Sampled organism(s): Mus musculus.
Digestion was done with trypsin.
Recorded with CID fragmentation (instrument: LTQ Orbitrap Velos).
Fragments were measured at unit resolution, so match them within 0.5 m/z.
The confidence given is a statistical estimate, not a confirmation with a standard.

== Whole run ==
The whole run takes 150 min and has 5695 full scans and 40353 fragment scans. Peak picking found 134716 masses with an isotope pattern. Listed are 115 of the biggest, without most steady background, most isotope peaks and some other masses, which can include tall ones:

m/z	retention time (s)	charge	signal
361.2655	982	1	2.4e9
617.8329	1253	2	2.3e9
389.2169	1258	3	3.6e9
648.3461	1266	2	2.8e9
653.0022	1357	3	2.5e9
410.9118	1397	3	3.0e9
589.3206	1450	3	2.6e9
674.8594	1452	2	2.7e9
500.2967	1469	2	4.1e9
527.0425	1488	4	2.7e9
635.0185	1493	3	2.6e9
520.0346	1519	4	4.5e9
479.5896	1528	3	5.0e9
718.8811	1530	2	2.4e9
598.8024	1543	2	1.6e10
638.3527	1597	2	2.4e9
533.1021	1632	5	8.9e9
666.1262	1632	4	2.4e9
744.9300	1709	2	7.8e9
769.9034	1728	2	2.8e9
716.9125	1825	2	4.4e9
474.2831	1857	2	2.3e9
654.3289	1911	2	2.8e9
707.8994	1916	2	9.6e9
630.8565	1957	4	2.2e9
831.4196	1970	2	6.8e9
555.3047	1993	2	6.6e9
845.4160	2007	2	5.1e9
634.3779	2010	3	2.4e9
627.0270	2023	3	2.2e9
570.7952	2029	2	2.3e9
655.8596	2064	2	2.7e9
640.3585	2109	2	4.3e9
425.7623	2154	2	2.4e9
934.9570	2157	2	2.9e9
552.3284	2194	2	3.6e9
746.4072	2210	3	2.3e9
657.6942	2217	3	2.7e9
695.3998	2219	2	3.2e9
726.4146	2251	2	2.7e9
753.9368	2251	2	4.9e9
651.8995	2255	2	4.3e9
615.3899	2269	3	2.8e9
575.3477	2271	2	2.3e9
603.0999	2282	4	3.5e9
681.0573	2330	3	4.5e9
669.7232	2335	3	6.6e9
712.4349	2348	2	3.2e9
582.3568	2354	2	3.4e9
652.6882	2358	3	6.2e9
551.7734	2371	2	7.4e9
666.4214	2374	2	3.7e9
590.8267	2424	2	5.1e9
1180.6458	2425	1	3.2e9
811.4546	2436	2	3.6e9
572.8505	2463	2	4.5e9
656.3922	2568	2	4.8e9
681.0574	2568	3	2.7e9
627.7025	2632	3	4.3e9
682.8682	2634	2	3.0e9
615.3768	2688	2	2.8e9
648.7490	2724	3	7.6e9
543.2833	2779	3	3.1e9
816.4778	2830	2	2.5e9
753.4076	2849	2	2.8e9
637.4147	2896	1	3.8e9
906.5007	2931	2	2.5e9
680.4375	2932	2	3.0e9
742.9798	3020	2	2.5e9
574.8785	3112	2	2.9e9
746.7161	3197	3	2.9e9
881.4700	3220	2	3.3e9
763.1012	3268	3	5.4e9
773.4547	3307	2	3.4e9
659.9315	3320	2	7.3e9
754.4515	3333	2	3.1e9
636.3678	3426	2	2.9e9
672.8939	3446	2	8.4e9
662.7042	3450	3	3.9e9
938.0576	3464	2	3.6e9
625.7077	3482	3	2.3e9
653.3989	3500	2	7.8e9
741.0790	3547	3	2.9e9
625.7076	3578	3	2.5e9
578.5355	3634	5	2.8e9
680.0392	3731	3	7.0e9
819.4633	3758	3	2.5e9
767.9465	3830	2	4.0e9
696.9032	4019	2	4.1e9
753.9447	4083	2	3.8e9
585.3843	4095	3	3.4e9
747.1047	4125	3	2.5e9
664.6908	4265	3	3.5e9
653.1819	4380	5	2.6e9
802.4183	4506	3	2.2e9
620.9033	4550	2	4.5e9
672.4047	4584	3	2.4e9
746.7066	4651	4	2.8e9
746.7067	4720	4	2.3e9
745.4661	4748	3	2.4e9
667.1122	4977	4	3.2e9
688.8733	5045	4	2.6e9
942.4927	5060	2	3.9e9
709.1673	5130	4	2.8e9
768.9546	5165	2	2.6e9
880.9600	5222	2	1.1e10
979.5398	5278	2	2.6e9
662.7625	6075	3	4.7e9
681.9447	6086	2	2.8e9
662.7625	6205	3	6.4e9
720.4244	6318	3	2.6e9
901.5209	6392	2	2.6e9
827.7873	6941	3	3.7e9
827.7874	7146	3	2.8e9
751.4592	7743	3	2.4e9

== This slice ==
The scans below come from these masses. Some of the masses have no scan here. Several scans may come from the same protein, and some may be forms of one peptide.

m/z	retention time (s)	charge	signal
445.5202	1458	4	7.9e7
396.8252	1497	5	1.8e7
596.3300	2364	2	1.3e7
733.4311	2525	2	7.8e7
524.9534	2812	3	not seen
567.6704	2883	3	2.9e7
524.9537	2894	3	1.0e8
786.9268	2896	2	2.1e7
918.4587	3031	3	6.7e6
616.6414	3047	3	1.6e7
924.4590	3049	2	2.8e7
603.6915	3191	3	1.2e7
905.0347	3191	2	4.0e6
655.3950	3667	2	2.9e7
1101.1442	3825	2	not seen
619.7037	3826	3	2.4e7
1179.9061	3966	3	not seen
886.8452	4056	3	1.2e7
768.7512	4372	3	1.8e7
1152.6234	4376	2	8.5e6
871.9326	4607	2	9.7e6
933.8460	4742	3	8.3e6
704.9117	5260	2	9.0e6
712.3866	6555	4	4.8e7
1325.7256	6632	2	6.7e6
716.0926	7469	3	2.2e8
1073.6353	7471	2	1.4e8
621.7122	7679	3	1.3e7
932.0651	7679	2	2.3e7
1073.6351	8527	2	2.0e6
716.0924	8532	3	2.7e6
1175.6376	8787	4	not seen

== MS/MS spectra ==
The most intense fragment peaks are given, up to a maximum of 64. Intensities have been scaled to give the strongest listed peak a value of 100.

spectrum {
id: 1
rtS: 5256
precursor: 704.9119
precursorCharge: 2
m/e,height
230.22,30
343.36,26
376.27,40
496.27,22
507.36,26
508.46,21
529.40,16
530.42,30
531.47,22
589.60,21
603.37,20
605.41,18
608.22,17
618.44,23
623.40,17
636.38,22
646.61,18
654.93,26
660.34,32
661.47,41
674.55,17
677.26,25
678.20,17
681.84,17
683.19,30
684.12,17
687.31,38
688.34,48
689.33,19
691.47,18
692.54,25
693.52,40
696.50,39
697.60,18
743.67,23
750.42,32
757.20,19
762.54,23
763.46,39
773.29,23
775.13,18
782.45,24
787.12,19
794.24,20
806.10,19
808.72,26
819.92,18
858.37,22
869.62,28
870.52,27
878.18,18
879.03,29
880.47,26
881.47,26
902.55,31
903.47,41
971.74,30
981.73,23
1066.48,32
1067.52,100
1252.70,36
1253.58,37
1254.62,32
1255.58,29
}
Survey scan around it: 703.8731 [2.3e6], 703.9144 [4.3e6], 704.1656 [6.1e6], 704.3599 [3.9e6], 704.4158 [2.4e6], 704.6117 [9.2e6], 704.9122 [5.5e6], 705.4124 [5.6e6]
Annotation: 343.36 is b1, 376.27 is y1, 507.36 is y2, 529.40 is b2, 636.38 is y3, 660.34 is b3, 773.29 is b4, 880.47 is y5, 902.55 is b5, 1066.48 is y6
Rank 1: [+229.1629]-IWMLEMK[+229.1629], 0.65 or something else, 0.35
Source protein: Zinc finger ZZ-type and EF-hand domain-containing protein 1 (Zzef1, Q5SSH7), if the peptide is right

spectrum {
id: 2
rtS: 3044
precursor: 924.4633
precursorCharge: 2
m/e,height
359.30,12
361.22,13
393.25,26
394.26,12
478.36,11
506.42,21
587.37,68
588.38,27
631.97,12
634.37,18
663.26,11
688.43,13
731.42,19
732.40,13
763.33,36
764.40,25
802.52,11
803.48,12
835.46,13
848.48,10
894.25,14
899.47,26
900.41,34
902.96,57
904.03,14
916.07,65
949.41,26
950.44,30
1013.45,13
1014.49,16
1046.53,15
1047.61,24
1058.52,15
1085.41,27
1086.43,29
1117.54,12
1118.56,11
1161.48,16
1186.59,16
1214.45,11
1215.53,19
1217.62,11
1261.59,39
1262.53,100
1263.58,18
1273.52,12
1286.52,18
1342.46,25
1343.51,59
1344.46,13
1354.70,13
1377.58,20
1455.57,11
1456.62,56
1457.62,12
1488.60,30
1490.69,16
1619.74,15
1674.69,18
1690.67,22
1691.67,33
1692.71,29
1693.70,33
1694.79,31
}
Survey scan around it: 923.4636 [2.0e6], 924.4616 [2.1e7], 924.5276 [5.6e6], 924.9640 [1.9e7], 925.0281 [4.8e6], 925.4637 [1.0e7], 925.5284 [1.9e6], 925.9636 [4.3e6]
Annotation: 359.30 is b1, 361.22 is y2, 587.37 is b3 or y4, 688.43 is y5 or b4, 802.52 is y6, 835.46 is b5, 899.47 is y7, 949.41 is b6, 1013.45 is y8, 1046.53 is b7, 1261.59 is y10
Rank 1: [+229.1629]-ELDTFNPNTPEWR, 0.99
Source protein: VPS10 domain-containing receptor SorCS2 (Sorcs2, Q9EPR5)

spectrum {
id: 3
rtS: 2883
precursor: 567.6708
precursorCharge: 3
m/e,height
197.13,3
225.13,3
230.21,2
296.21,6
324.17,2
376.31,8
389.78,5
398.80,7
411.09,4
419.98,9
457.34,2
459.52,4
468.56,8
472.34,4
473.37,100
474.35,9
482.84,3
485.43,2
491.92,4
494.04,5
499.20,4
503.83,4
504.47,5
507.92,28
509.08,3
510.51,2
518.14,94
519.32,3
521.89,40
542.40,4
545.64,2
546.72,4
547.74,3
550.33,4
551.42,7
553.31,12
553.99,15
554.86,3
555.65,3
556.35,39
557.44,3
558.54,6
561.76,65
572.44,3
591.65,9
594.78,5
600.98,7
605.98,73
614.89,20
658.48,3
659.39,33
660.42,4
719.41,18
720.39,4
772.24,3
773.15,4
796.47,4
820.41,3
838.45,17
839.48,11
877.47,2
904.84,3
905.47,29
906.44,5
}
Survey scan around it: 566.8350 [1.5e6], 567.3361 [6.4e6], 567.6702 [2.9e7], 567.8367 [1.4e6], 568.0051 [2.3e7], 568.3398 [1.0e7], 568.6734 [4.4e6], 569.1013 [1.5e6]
Annotation: 376.31 is y1, 398.80 is y5^2, 419.98 is y8^3, 473.37 is y2, 474.35 is y2 M+1, 491.92 is y6^2, 521.89 is b6^2, 561.76 is parent-H2O^3, 572.44 is y3, 605.98 is b8-H2O^2, 614.89 is b8^2, 659.39 is y4, 660.42 is y4 M+1, 719.41 is b4, 720.39 is b4 M+1, 796.47 is y5, 905.47 is b5, 906.44 is b5 M+1
Rank 1: [+229.1629]-LTFQWHSVPK[+229.1629], 0.99
Source protein: Polypeptide N-acetylgalactosaminyltransferase 4 (Galnt4, O08832)

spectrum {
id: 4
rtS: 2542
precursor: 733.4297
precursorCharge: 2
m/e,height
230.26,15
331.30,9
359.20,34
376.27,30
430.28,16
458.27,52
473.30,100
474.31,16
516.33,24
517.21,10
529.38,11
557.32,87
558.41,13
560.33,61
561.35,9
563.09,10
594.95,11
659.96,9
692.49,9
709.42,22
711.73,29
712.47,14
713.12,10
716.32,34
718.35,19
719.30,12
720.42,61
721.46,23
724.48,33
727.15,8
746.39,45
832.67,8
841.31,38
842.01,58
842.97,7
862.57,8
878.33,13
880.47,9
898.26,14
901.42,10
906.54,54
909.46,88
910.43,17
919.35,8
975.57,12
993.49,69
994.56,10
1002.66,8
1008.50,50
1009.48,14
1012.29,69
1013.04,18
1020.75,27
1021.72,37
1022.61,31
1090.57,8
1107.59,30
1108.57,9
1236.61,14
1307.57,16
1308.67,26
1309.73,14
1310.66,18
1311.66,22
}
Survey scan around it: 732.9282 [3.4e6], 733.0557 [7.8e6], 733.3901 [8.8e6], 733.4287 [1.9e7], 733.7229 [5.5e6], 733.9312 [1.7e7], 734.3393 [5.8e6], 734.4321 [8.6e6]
Annotation: 331.30 is a1, 359.20 is b1, 376.27 is y1, 430.28 is a2, 458.27 is b2, 473.30 is y2, 474.31 is y2 M+1, 529.38 is a3, 557.32 is b3, 558.41 is b3 M+1, 560.33 is y3, 561.35 is y3 M+1, 720.42 is b4, 721.46 is b4 M+1, 724.48 is parent-H2O^2, 746.39 is y4, 906.54 is b5, 909.46 is y5, 910.43 is y5 M+1, 975.57 is b6-H2O, 993.49 is b6, 994.56 is b6 M+1, 1008.50 is y6, 1009.48 is y6 M+1, 1107.59 is y7, 1108.57 is y7 M+1
Rank 1: [+229.1629]-EVVYWSPK[+229.1629], 0.99
Source protein: Phosphatidylcholine:ceramide cholinephosphotransferase 1 (Sgms1, Q8VCQ6)

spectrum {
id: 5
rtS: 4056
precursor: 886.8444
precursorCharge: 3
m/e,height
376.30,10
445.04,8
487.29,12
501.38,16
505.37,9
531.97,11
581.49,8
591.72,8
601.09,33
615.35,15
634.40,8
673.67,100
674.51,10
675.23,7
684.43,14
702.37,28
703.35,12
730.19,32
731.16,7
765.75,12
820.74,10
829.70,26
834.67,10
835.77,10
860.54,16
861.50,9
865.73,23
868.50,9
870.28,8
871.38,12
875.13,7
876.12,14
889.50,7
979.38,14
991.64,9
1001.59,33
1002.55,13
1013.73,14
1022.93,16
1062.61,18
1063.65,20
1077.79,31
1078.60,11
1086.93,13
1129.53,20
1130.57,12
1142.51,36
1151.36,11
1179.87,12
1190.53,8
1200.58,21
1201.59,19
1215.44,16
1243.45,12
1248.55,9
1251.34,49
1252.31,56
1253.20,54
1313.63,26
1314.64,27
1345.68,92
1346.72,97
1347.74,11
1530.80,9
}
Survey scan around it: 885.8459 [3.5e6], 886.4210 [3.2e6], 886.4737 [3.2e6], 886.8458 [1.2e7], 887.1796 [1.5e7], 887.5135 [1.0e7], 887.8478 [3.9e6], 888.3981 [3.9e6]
Annotation: 376.30 is y1, 487.29 is b3 or y2-H2O, 501.38 is b7^2, 505.37 is y2, 531.97 is y5^2, 581.49 is y6^2, 601.09 is b9^2, 615.35 is b4, 634.40 is y3, 673.67 is y8^2, 702.37 is b5, 703.35 is b5 M+1, 730.19 is y9^2, 765.75 is y10^2, 829.70 is y11^2, 834.67 is b14^2, 870.28 is b6-H2O, 871.38 is b6-NH3, 979.38 is y13^2, 991.64 is y4, 1001.59 is b7, 1002.55 is b7 M+1, 1022.93 is y14^2, 1062.61 is y5, 1077.79 is b16^2, 1086.93 is y15^2, 1129.53 is b8, 1130.57 is b8 M+1, 1142.51 is b17^2, 1151.36 is y16^2, 1179.87 is y17^2, 1200.58 is b9, 1201.59 is b9 M+1, 1313.63 is b10, 1345.68 is y8, 1346.72 is y8 M+1
Rank 1: [+229.1629]-AGEQSWIQALPSVAK[+229.1629]EEK[+229.1629], 0.99
Source protein: D-glutamate cyclase, mitochondrial (Dglucy, Q8BH86)

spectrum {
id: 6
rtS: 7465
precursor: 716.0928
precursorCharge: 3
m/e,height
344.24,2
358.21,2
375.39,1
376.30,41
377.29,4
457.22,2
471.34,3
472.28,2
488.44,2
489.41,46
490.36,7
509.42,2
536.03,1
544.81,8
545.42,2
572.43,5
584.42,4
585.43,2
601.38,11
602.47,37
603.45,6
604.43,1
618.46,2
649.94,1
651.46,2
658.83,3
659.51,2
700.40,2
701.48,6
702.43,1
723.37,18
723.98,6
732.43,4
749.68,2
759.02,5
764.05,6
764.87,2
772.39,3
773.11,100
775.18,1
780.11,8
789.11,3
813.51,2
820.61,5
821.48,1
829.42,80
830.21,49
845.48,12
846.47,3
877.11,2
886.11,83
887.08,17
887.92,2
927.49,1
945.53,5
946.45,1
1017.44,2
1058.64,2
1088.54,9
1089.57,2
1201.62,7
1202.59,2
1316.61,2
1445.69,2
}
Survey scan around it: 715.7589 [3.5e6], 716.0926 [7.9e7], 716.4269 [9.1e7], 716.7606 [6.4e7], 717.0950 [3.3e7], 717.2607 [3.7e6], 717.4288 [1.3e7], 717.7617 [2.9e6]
Annotation: 376.30 is y1, 377.29 is y1 M+1, 471.34 is y2-H2O, 489.41 is y2, 544.81 is b8^2, 584.42 is y3-H2O, 585.43 is y3-H2O M+1, 601.38 is b9^2 or b3-NH3, 602.47 is y3, 603.45 is y3 M+1, 658.83 is b10^2, 701.48 is y4, 702.43 is y4 M+1, 723.37 is b11^2, 732.43 is b4, 764.05 is b12-H2O^2, 773.11 is b12^2, 829.42 is b13^2 or y13^2, 845.48 is b5, 846.47 is b5 M+1, 886.11 is b14^2, 945.53 is y6, 946.45 is y6 M+1, 1017.44 is b7, 1058.64 is y7, 1088.54 is b8, 1089.57 is b8 M+1, 1201.62 is b9, 1202.59 is b9 M+1, 1445.69 is b11
Rank 1: [+229.1629]-IFQNLN[+0.9840]GALDEVILK[+229.1629], 0.95
Source protein: Multifunctional procollagen lysine hydroxylase and glycosyltransferase LH3 (Plod3, Q9R0E1)

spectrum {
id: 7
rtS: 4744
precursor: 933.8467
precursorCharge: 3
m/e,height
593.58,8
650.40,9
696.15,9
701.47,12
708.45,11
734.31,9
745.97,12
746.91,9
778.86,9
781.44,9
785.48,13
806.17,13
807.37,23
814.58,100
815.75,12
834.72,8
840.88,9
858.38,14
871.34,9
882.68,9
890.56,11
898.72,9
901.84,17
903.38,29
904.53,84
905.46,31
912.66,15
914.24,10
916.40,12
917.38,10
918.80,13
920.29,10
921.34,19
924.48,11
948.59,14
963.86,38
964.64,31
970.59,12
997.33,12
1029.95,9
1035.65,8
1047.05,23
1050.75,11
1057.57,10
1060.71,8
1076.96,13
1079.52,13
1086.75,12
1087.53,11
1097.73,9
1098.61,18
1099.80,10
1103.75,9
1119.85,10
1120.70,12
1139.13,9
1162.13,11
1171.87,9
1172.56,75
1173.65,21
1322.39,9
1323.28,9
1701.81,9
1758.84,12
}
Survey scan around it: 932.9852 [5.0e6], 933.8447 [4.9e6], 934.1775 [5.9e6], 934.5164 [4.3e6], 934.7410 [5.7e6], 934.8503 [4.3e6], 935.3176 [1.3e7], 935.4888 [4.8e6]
Annotation: none made
Rank 1: unidentified

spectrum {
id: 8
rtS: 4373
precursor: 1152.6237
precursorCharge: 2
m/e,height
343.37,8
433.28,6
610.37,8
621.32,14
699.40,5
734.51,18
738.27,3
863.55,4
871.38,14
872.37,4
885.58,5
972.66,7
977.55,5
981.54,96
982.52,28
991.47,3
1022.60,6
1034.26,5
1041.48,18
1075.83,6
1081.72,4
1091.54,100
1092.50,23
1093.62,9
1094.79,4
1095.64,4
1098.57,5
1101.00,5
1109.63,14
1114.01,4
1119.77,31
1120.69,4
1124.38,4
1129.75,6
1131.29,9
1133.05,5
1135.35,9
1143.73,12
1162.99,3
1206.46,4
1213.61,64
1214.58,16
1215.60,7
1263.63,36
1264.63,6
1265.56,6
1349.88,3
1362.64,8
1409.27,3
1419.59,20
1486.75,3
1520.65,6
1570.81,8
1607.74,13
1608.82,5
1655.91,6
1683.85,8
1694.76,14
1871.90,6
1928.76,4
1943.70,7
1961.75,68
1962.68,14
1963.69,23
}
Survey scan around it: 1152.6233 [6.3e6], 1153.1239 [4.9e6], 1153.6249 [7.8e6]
Annotation: 343.37 is b1, 433.28 is y2, 610.37 is b4, 621.32 is y4, 734.51 is y5, 863.55 is y6, 885.58 is b7, 977.55 is y7, 981.54 is y19^2, 1034.26 is y8, 1041.48 is b9, 1091.54 is y9, 1092.50 is y9 M+1, 1098.57 is b10, 1143.73 is parent-H2O^2, 1206.46 is y10, 1213.61 is b11, 1214.58 is b11 M+1, 1263.63 is y11, 1264.63 is y11 M+1, 1362.64 is y12, 1419.59 is y13, 1520.65 is y14, 1570.81 is b15, 1607.74 is y15, 1608.82 is y15 M+1, 1655.91 is a16, 1683.85 is b16, 1694.76 is y16, 1871.90 is b18, 1928.76 is b19, 1961.75 is y19, 1962.68 is y19 M+1
Rank 1: [+229.1629]-IPGISSTGVGDGGNELGMGK[+229.1629], 0.99
Source protein: D-glutamate cyclase, mitochondrial (Dglucy, Q8BH86)

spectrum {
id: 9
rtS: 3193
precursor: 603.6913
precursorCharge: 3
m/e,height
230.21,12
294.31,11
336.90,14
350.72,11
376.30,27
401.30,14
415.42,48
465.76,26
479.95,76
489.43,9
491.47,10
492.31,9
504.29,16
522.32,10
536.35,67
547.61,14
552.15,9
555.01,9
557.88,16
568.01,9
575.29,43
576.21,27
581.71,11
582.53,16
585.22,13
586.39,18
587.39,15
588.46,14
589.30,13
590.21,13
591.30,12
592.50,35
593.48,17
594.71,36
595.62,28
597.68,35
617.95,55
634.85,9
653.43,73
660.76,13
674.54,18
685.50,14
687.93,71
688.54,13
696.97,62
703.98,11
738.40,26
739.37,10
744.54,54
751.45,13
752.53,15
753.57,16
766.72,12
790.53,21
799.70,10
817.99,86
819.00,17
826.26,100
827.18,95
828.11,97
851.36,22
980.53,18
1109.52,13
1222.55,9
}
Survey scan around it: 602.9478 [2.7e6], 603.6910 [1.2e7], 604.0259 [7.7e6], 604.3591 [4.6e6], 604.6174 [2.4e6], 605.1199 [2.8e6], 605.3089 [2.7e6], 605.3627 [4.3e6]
Annotation: 294.31 is b1^2, 350.72 is b2^2, 415.42 is b3^2, 479.95 is b4^2, 504.29 is y4, 536.35 is b5^2, 575.29 is y5, 597.68 is parent-H2O^3, 617.95 is b6^2, 653.43 is b7^2, 687.93 is b8-H2O^2, 696.97 is b8^2, 738.40 is y6, 739.37 is y6 M+1, 744.54 is b9-H2O^2, 753.57 is b9^2, 817.99 is b10^2, 851.36 is y7, 980.53 is y8, 1109.52 is y9, 1222.55 is y10
Rank 1: [+229.1629]-K[+229.1629]IEELYASLER, 0.99
Source protein: Bridge-like lipid transfer protein family member 2 (Bltp2, Q5SYL3)

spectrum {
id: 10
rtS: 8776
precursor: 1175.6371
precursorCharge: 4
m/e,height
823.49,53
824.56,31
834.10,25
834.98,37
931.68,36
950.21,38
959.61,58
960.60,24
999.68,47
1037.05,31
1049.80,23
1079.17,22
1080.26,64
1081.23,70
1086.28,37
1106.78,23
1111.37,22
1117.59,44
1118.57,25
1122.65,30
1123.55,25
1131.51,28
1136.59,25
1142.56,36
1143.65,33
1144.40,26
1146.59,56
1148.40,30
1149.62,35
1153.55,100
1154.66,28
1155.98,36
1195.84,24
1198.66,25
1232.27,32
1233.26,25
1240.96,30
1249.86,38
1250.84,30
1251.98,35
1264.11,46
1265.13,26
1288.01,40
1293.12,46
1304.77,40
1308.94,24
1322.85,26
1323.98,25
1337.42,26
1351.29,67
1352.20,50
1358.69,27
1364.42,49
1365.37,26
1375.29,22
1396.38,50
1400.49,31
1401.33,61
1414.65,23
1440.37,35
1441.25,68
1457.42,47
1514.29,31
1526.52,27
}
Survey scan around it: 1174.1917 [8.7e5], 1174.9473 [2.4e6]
Annotation: 823.49 is b6, 824.56 is b6 M+1, 959.61 is y4, 960.60 is y4 M+1, 1049.80 is b18^2, 1122.65 is y5, 1123.55 is y5 M+1, 1146.59 is y25^3, 1264.11 is b22^2, 1322.85 is y7, 1323.98 is y7 M+1, 1351.29 is y18^2, 1358.69 is b11-NH3, 1457.42 is y20^2
Rank 1: [+229.1629]-NPLGLVPVLENSQGHLVTESVITC[+125.0477]EYLDEAYPEK[+229.1629]K[+229.1629] isolated at M+2, 0.55 or [+229.1629]-NPLGLVPVLEN[+0.9840]SQGHLVTESVITC[+125.0477]EYLDEAYPEK[+229.1629]K[+229.1629] isolated at M+1, 0.20 or [+229.1629]-N[+0.9840]PLGLVPVLENSQGHLVTESVITC[+125.0477]EYLDEAYPEK[+229.1629]K[+229.1629] isolated at M+1, 0.10 or something else, 0.15
Source protein: Glutathione S-transferase omega-1 (Gsto1, O09131)

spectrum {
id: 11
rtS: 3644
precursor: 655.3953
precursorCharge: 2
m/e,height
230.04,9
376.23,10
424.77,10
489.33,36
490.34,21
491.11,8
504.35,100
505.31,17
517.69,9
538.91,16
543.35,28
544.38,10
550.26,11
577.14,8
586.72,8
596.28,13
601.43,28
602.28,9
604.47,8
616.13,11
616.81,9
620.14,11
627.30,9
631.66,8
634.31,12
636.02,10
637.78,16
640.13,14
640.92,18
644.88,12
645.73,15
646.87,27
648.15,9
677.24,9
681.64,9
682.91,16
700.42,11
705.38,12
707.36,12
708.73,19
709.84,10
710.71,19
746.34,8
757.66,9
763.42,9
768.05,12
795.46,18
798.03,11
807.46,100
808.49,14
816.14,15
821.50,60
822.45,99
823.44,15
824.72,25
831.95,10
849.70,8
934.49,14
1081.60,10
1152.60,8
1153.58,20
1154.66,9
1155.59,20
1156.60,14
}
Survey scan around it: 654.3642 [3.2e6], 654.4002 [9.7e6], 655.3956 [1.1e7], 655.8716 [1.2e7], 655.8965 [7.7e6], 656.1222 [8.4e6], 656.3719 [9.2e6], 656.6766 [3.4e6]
Annotation: none made
Rank 1: no confident match

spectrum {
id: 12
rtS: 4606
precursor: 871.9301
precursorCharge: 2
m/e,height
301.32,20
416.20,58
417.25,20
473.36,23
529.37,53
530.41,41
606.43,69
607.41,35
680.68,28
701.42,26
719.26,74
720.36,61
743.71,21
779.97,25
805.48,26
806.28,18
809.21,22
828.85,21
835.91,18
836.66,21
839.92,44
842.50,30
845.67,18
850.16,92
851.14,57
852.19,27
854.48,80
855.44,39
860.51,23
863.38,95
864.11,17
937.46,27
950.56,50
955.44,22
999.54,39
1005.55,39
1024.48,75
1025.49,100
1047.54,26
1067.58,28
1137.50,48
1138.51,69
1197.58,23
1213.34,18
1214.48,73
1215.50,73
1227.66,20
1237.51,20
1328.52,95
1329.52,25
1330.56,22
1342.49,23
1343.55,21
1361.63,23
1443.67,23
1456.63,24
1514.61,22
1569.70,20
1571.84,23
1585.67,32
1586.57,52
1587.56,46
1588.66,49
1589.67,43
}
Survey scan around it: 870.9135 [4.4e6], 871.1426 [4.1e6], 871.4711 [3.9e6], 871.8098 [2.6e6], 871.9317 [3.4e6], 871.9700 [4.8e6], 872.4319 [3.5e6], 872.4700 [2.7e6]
Annotation: 301.32 is b1, 416.20 is b2, 417.25 is b2 M+1, 701.42 is b5-H2O, 719.26 is b5, 863.38 is parent-H2O^2, 937.46 is b7, 1024.48 is y8, 1342.49 is b10, 1343.55 is b10 M+1
Rank 1: [+229.1629]-ADTSDMSFEELLR, 0.99
Source protein: rRNA biogenesis protein RRP36 (Rrp36, A0A3B2WB30)

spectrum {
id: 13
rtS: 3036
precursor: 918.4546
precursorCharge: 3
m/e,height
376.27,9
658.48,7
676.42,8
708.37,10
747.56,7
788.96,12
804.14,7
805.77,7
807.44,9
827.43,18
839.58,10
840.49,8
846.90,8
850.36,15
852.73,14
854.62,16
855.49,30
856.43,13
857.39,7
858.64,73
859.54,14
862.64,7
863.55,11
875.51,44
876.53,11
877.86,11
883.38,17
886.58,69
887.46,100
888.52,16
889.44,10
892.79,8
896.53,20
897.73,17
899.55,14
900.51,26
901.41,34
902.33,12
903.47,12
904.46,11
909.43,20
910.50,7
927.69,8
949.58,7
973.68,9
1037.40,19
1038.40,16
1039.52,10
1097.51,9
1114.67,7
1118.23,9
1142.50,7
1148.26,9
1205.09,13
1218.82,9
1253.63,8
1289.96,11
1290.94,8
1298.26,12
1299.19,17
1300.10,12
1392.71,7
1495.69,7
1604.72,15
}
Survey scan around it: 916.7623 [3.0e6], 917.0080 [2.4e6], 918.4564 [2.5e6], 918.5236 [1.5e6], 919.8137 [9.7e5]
Annotation: none made
Rank 1: none found

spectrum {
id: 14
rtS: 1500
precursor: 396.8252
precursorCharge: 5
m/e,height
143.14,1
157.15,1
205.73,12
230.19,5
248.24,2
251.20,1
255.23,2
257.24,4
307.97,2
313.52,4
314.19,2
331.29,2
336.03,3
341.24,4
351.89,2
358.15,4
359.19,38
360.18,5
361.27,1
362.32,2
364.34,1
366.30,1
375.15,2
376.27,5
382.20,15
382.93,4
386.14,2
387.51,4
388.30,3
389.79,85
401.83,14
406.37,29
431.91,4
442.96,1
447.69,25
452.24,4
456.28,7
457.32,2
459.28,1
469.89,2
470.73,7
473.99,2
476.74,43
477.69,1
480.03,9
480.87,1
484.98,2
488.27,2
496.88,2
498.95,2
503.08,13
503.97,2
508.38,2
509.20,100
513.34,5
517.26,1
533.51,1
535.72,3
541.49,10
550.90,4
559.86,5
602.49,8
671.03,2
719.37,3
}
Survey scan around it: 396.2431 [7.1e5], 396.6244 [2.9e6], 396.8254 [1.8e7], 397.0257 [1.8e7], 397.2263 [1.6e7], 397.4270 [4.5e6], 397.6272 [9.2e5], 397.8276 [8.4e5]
Annotation: 331.29 is a1, 359.19 is b1, 360.18 is b1 M+1, 376.27 is y1, 382.20 is y4^2, 447.69 is y8^3, 456.28 is b2, 457.32 is b2 M+1, 476.74 is y9^3, 480.03 is y6-NH3^2, 503.08 is b6^2 or y10-H2O^3, 509.20 is y10^3, 513.34 is y2, 541.49 is y11^3, 559.86 is b7^2, 602.49 is y7^2, 671.03 is y8^2
Rank 1: [+229.1629]-EPPSHC[+125.0477]LVHLHK[+229.1629], 0.99
Source protein: Protoporphyrinogen oxidase (Ppox, P51175)

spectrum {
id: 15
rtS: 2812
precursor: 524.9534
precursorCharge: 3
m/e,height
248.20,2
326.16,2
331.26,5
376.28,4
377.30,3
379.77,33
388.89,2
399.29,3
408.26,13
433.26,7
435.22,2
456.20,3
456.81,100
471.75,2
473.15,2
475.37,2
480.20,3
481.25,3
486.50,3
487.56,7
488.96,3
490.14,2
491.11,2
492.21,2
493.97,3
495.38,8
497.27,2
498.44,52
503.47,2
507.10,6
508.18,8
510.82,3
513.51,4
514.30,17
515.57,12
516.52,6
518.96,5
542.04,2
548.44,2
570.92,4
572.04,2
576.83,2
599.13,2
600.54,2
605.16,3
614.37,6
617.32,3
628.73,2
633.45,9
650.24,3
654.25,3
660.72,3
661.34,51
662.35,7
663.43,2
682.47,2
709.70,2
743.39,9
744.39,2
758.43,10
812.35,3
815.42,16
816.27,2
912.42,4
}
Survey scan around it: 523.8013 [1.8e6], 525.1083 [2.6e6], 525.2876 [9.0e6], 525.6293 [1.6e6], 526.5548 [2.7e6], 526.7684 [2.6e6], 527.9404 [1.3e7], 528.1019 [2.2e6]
Annotation: 376.28 is y1, 379.77 is y4^2 or b4^2, 408.26 is y5^2 or b5^2, 433.26 is y2, 456.81 is y6^2 or b6^2, 514.30 is b2, 633.45 is a3, 661.34 is y3 or b3, 758.43 is y4 or b4, 815.42 is y5 or b5
Rank 1: [+229.1629]-FHFPGPC[+125.0477]GK[+229.1629], 0.99
Source protein: NAD-dependent protein deacylase sirtuin-5, mitochondrial (Sirt5, Q8K2C6)

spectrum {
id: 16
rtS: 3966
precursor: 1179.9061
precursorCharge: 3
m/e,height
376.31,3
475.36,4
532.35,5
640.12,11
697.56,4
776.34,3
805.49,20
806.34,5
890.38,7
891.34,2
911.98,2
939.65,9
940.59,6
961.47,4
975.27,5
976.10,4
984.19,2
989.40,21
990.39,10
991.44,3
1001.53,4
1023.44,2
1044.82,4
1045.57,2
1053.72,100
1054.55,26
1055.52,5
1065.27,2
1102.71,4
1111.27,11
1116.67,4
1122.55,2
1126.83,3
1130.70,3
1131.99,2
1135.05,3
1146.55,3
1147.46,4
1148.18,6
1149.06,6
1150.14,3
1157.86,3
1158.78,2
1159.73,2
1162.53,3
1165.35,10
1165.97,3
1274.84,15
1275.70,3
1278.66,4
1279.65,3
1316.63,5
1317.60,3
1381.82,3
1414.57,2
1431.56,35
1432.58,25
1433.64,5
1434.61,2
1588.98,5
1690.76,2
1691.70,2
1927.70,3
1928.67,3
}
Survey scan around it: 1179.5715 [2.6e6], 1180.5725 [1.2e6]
Annotation: 376.31 is y1, 532.35 is y2, 640.12 is y8^2, 776.34 is b5, 805.49 is y11^2, 890.38 is b6, 891.34 is b6 M+1, 939.65 is y14^2, 961.47 is a7, 989.40 is b7, 990.39 is b7 M+1, 1001.53 is y6, 1053.72 is y17^2, 1111.27 is y18^2, 1274.84 is y21^2, 1278.66 is y8, 1279.65 is y8 M+1, 1316.63 is b10, 1317.60 is b10 M+1, 1414.57 is b11-NH3, 1431.56 is b11, 1432.58 is b11 M+1, 1588.98 is y27^2
Rank 1: [+229.1629]-MSAQENVPVMN[+0.9840]GVAGPDSEDYNPWADRK[+229.1629] isolated at M+1, 0.85 or [+229.1629]-MSAQENVPVMNGVAGPDSEDYN[+0.9840]PWADRK[+229.1629] isolated at M+1, 0.05
Source protein: BAR/IMD domain-containing adapter protein 2 (Baiap2, Q8BKX1)

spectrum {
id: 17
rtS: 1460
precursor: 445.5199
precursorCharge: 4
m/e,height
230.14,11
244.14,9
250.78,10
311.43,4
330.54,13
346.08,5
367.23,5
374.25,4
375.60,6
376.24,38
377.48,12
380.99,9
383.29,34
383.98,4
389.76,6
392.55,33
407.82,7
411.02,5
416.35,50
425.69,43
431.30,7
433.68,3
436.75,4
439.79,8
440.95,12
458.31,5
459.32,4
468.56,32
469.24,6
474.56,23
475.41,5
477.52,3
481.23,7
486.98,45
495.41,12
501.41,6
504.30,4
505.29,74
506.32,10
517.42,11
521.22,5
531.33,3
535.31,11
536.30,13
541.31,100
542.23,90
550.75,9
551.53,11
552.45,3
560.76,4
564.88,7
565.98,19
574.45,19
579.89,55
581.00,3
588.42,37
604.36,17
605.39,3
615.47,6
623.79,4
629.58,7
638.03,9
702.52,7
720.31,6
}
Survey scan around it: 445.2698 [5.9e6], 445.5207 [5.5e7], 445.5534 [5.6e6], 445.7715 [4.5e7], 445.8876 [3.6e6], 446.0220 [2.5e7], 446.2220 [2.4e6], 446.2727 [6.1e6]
Annotation: none made
Rank 1: not identified

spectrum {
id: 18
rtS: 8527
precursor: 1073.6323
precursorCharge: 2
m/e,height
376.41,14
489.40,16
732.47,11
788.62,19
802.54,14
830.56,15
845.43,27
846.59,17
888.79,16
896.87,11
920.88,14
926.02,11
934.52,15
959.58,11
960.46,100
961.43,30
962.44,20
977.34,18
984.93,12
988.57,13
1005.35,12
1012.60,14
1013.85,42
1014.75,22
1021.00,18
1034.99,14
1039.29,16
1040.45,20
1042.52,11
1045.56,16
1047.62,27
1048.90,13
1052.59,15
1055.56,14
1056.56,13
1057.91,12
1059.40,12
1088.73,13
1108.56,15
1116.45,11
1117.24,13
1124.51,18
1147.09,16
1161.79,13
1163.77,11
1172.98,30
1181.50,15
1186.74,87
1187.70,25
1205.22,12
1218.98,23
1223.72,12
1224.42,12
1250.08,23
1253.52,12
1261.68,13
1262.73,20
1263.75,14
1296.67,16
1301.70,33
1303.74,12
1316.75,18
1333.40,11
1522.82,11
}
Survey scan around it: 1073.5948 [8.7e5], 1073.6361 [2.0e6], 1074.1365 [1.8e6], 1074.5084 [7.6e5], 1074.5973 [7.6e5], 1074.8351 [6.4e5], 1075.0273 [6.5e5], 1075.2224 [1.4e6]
The same neutral mass as scan 6, in a different charge state, but 18 min later. Shared peaks include scan 6's b4, b5 and y2.
Annotation: 489.40 is y2, 732.47 is b4, 830.56 is y5, 845.43 is b5, 846.59 is b5 M+1, 960.46 is b6, 961.43 is b6 M+1, 1186.74 is y9, 1187.70 is y9 M+1, 1301.70 is y10, 1316.75 is b10
Rank 1: [+229.1629]-IFQNLN[+0.9840]GALDEVILK[+229.1629], 0.95
Source protein: Multifunctional procollagen lysine hydroxylase and glycosyltransferase LH3 (Plod3, Q9R0E1)

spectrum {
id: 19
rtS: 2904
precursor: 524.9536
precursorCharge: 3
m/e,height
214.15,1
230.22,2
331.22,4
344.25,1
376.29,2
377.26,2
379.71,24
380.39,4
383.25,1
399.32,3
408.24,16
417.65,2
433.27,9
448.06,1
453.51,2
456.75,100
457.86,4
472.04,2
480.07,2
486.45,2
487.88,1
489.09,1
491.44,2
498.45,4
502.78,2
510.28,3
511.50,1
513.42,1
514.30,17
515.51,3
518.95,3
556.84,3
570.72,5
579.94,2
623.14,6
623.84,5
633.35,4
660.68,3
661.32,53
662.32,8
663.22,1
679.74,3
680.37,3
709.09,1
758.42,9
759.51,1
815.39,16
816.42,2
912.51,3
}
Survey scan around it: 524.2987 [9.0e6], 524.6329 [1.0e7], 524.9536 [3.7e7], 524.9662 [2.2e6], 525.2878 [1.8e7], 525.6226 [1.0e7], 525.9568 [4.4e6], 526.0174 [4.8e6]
Annotation: 377.26 is b1, 379.71 is y4^2 or b4^2, 408.24 is y5^2 or b5^2, 433.27 is y2, 456.75 is y6^2 or b6^2, 514.30 is b2, 518.95 is parent-H2O^3, 570.72 is b7^2, 633.35 is a3, 661.32 is y3 or b3, 758.42 is y4 or b4, 815.39 is y5 or b5
Rank 1: [+229.1629]-FHFPGPC[+125.0477]GK[+229.1629], 0.99
Source protein: NAD-dependent protein deacylase sirtuin-5, mitochondrial (Sirt5, Q8K2C6)

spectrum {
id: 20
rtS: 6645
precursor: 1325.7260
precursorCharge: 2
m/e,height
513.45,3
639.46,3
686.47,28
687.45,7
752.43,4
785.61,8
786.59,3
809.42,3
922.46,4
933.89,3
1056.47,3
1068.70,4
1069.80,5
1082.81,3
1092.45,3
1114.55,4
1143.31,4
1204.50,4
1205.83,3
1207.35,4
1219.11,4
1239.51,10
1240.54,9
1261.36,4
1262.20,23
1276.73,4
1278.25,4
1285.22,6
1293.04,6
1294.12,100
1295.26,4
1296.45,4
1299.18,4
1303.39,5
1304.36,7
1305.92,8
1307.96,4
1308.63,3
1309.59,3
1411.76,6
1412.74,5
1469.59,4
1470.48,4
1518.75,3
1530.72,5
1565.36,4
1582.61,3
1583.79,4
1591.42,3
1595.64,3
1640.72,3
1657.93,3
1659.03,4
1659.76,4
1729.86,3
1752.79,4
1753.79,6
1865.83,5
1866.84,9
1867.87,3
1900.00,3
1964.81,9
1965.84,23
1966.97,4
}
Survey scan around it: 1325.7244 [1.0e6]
Annotation: none made
Rank 1: no confident match

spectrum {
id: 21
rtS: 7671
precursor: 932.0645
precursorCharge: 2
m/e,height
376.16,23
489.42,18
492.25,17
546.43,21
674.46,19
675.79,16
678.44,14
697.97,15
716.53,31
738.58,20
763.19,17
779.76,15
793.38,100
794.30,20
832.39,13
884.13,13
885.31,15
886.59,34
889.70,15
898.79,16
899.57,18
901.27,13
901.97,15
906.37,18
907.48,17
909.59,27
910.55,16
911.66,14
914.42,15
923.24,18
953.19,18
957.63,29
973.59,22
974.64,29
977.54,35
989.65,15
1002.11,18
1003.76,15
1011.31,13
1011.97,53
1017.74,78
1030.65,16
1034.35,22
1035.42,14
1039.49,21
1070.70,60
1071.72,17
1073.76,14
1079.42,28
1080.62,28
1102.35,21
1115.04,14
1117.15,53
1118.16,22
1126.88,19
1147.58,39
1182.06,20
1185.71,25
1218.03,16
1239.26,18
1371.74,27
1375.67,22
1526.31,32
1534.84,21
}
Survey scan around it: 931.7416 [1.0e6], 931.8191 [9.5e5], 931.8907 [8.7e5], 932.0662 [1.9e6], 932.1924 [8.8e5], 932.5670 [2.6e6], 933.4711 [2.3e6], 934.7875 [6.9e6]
Annotation: 376.16 is y1, 489.42 is y2, 492.25 is b2, 678.44 is b3, 716.53 is y4, 793.38 is b4, 794.30 is b4 M+1, 886.59 is y6, 906.37 is b5, 923.24 is parent-H2O^2, 957.63 is y7, 977.54 is b6, 1070.70 is y8, 1071.72 is y8 M+1, 1147.58 is b8, 1185.71 is y9, 1371.74 is y10, 1534.84 is y11
Rank 1: [+229.1629]-VYWDLAGLNLIK[+229.1629], 0.99
Source protein: T-cell immunomodulatory protein (Itfg1, Q99KW9)

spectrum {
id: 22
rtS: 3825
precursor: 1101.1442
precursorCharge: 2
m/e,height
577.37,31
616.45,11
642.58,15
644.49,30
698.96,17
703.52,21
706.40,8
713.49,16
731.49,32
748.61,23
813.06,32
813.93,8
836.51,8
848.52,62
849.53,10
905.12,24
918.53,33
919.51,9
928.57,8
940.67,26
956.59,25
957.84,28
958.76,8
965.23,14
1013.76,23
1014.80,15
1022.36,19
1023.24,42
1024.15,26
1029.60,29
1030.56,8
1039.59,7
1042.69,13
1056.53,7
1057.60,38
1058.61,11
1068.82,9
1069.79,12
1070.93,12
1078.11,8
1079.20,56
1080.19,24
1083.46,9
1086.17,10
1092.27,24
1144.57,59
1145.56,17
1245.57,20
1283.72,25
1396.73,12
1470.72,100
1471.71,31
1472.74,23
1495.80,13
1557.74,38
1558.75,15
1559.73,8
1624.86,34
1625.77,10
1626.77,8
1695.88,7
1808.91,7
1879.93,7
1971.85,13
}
Annotation: 577.37 is y5, 616.45 is a2, 642.58 is b8^2, 644.49 is b2, 698.96 is b9^2, 703.52 is a3, 706.40 is y6, 713.49 is b3-H2O, 731.49 is b3, 748.61 is b10^2, 813.06 is b11^2, 848.52 is b12^2, 905.12 is b13^2, 918.53 is y8, 919.51 is y8 M+1, 928.57 is a5, 940.67 is b14^2, 956.59 is b5, 1029.60 is a6 or y9-H2O, 1039.59 is b6-H2O, 1057.60 is b6, 1058.61 is b6 M+1, 1092.27 is parent-H2O^2, 1144.57 is y10, 1145.56 is y10 M+1, 1245.57 is y11, 1283.72 is b8, 1396.73 is b9, 1470.72 is y13, 1471.71 is y13 M+1, 1495.80 is b10, 1557.74 is y14, 1558.75 is y14 M+1, 1624.86 is b11, 1625.77 is b11 M+1, 1695.88 is b12, 1808.91 is b13, 1879.93 is b14
Rank 1: [+229.1629]-GK[+229.1629]SPQTPELVEALAFR, 0.99
Source protein: Constitutive coactivator of PPAR-gamma-like protein 1 (FAM120A, Q6A0A9)

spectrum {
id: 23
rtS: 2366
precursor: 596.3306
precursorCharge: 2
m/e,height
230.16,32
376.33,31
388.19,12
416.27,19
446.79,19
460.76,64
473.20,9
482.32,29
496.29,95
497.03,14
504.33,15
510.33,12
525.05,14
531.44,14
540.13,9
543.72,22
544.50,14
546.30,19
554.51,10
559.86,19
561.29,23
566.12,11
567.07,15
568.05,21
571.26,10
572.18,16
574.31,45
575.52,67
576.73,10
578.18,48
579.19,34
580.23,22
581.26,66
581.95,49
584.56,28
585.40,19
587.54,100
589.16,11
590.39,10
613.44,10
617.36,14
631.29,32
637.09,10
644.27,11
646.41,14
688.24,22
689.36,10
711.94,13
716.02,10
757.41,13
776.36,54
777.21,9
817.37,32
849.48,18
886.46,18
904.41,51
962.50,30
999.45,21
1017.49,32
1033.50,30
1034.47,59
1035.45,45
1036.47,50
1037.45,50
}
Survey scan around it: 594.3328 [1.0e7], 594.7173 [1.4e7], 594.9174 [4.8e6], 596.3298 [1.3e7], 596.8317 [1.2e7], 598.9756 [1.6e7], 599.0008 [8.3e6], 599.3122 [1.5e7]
Annotation: 388.19 is a1, 416.27 is b1, 561.29 is y4, 587.54 is parent-H2O^2, 631.29 is b3, 689.36 is y5, 776.36 is y6, 777.21 is y6 M+1, 817.37 is b4, 886.46 is b5-H2O, 904.41 is b5, 999.45 is b6-H2O, 1017.49 is b6
Rank 1: [+229.1629]-WSQWSLR, 0.99
Source protein: Protoporphyrinogen oxidase (Ppox, P51175)

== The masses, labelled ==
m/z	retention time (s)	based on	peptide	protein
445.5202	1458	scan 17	not assigned	-
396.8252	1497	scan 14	[+229.1629]-EPPSHC[+125.0477]LVHLHK[+229.1629]	Ppox
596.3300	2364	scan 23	[+229.1629]-WSQWSLR	Ppox
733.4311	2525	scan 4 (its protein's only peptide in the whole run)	[+229.1629]-EVVYWSPK[+229.1629]	Sgms1 (rests on one peptide)
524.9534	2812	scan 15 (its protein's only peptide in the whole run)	[+229.1629]-FHFPGPC[+125.0477]GK[+229.1629]	Sirt5 (rests on one peptide)
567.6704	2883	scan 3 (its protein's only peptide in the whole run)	[+229.1629]-LTFQWHSVPK[+229.1629]	Galnt4 (rests on one peptide)
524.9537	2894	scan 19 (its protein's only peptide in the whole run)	[+229.1629]-FHFPGPC[+125.0477]GK[+229.1629]	Sirt5 (rests on one peptide)
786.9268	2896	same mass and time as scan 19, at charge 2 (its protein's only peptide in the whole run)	[+229.1629]-FHFPGPC[+125.0477]GK[+229.1629]	Sirt5 (rests on one peptide)
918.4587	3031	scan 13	not assigned	-
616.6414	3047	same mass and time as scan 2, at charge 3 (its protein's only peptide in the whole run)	[+229.1629]-ELDTFNPNTPEWR	Sorcs2 (rests on one peptide)
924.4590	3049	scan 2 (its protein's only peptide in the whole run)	[+229.1629]-ELDTFNPNTPEWR	Sorcs2 (rests on one peptide)
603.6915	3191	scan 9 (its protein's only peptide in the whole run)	[+229.1629]-K[+229.1629]IEELYASLER	Bltp2 (rests on one peptide)
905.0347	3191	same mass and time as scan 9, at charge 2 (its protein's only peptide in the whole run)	[+229.1629]-K[+229.1629]IEELYASLER	Bltp2 (rests on one peptide)
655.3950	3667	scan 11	not assigned	-
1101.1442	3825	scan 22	[+229.1629]-GK[+229.1629]SPQTPELVEALAFR	FAM120A
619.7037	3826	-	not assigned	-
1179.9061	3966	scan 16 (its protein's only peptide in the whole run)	[+229.1629]-MSAQENVPVMN[+0.9840]GVAGPDSEDYNPWADRK[+229.1629] isolated at M+1	Baiap2 (rests on one peptide)
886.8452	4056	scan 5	[+229.1629]-AGEQSWIQALPSVAK[+229.1629]EEK[+229.1629]	Dglucy
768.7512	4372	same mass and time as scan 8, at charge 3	[+229.1629]-IPGISSTGVGDGGNELGMGK[+229.1629]	Dglucy
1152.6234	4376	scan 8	[+229.1629]-IPGISSTGVGDGGNELGMGK[+229.1629]	Dglucy
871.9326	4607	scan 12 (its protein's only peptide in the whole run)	[+229.1629]-ADTSDMSFEELLR	Rrp36 (rests on one peptide)
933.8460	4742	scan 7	not assigned	-
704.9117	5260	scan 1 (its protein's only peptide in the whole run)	[+229.1629]-IWMLEMK[+229.1629] (uncertain)	Zzef1, if the peptide is right (rests on one peptide)
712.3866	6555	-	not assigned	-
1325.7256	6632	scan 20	not assigned	-
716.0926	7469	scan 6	[+229.1629]-IFQNLN[+0.9840]GALDEVILK[+229.1629]	Plod3
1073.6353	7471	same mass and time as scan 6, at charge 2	[+229.1629]-IFQNLN[+0.9840]GALDEVILK[+229.1629]	Plod3
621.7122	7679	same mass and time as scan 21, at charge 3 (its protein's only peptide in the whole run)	[+229.1629]-VYWDLAGLNLIK[+229.1629]	Itfg1 (rests on one peptide)
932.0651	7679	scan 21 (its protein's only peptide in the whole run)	[+229.1629]-VYWDLAGLNLIK[+229.1629]	Itfg1 (rests on one peptide)
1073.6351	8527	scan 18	[+229.1629]-IFQNLN[+0.9840]GALDEVILK[+229.1629]	Plod3
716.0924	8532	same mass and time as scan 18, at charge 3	[+229.1629]-IFQNLN[+0.9840]GALDEVILK[+229.1629]	Plod3
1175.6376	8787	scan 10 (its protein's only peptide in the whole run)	[+229.1629]-NPLGLVPVLENSQGHLVTESVITC[+125.0477]EYLDEAYPEK[+229.1629]K[+229.1629] isolated at M+2 (uncertain)	Gsto1 (rests on one peptide)

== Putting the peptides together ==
- Scans 5 and 8: 2 peptides of D-glutamate cyclase, mitochondrial (Dglucy, Q8BH86). These scans cover residues 471-490 and 554-571 of its 617 residues.
- Scans 14 and 23: 2 peptides of Protoporphyrinogen oxidase (Ppox, P51175). These scans cover residues 224-230 and 405-416 of its 477 residues.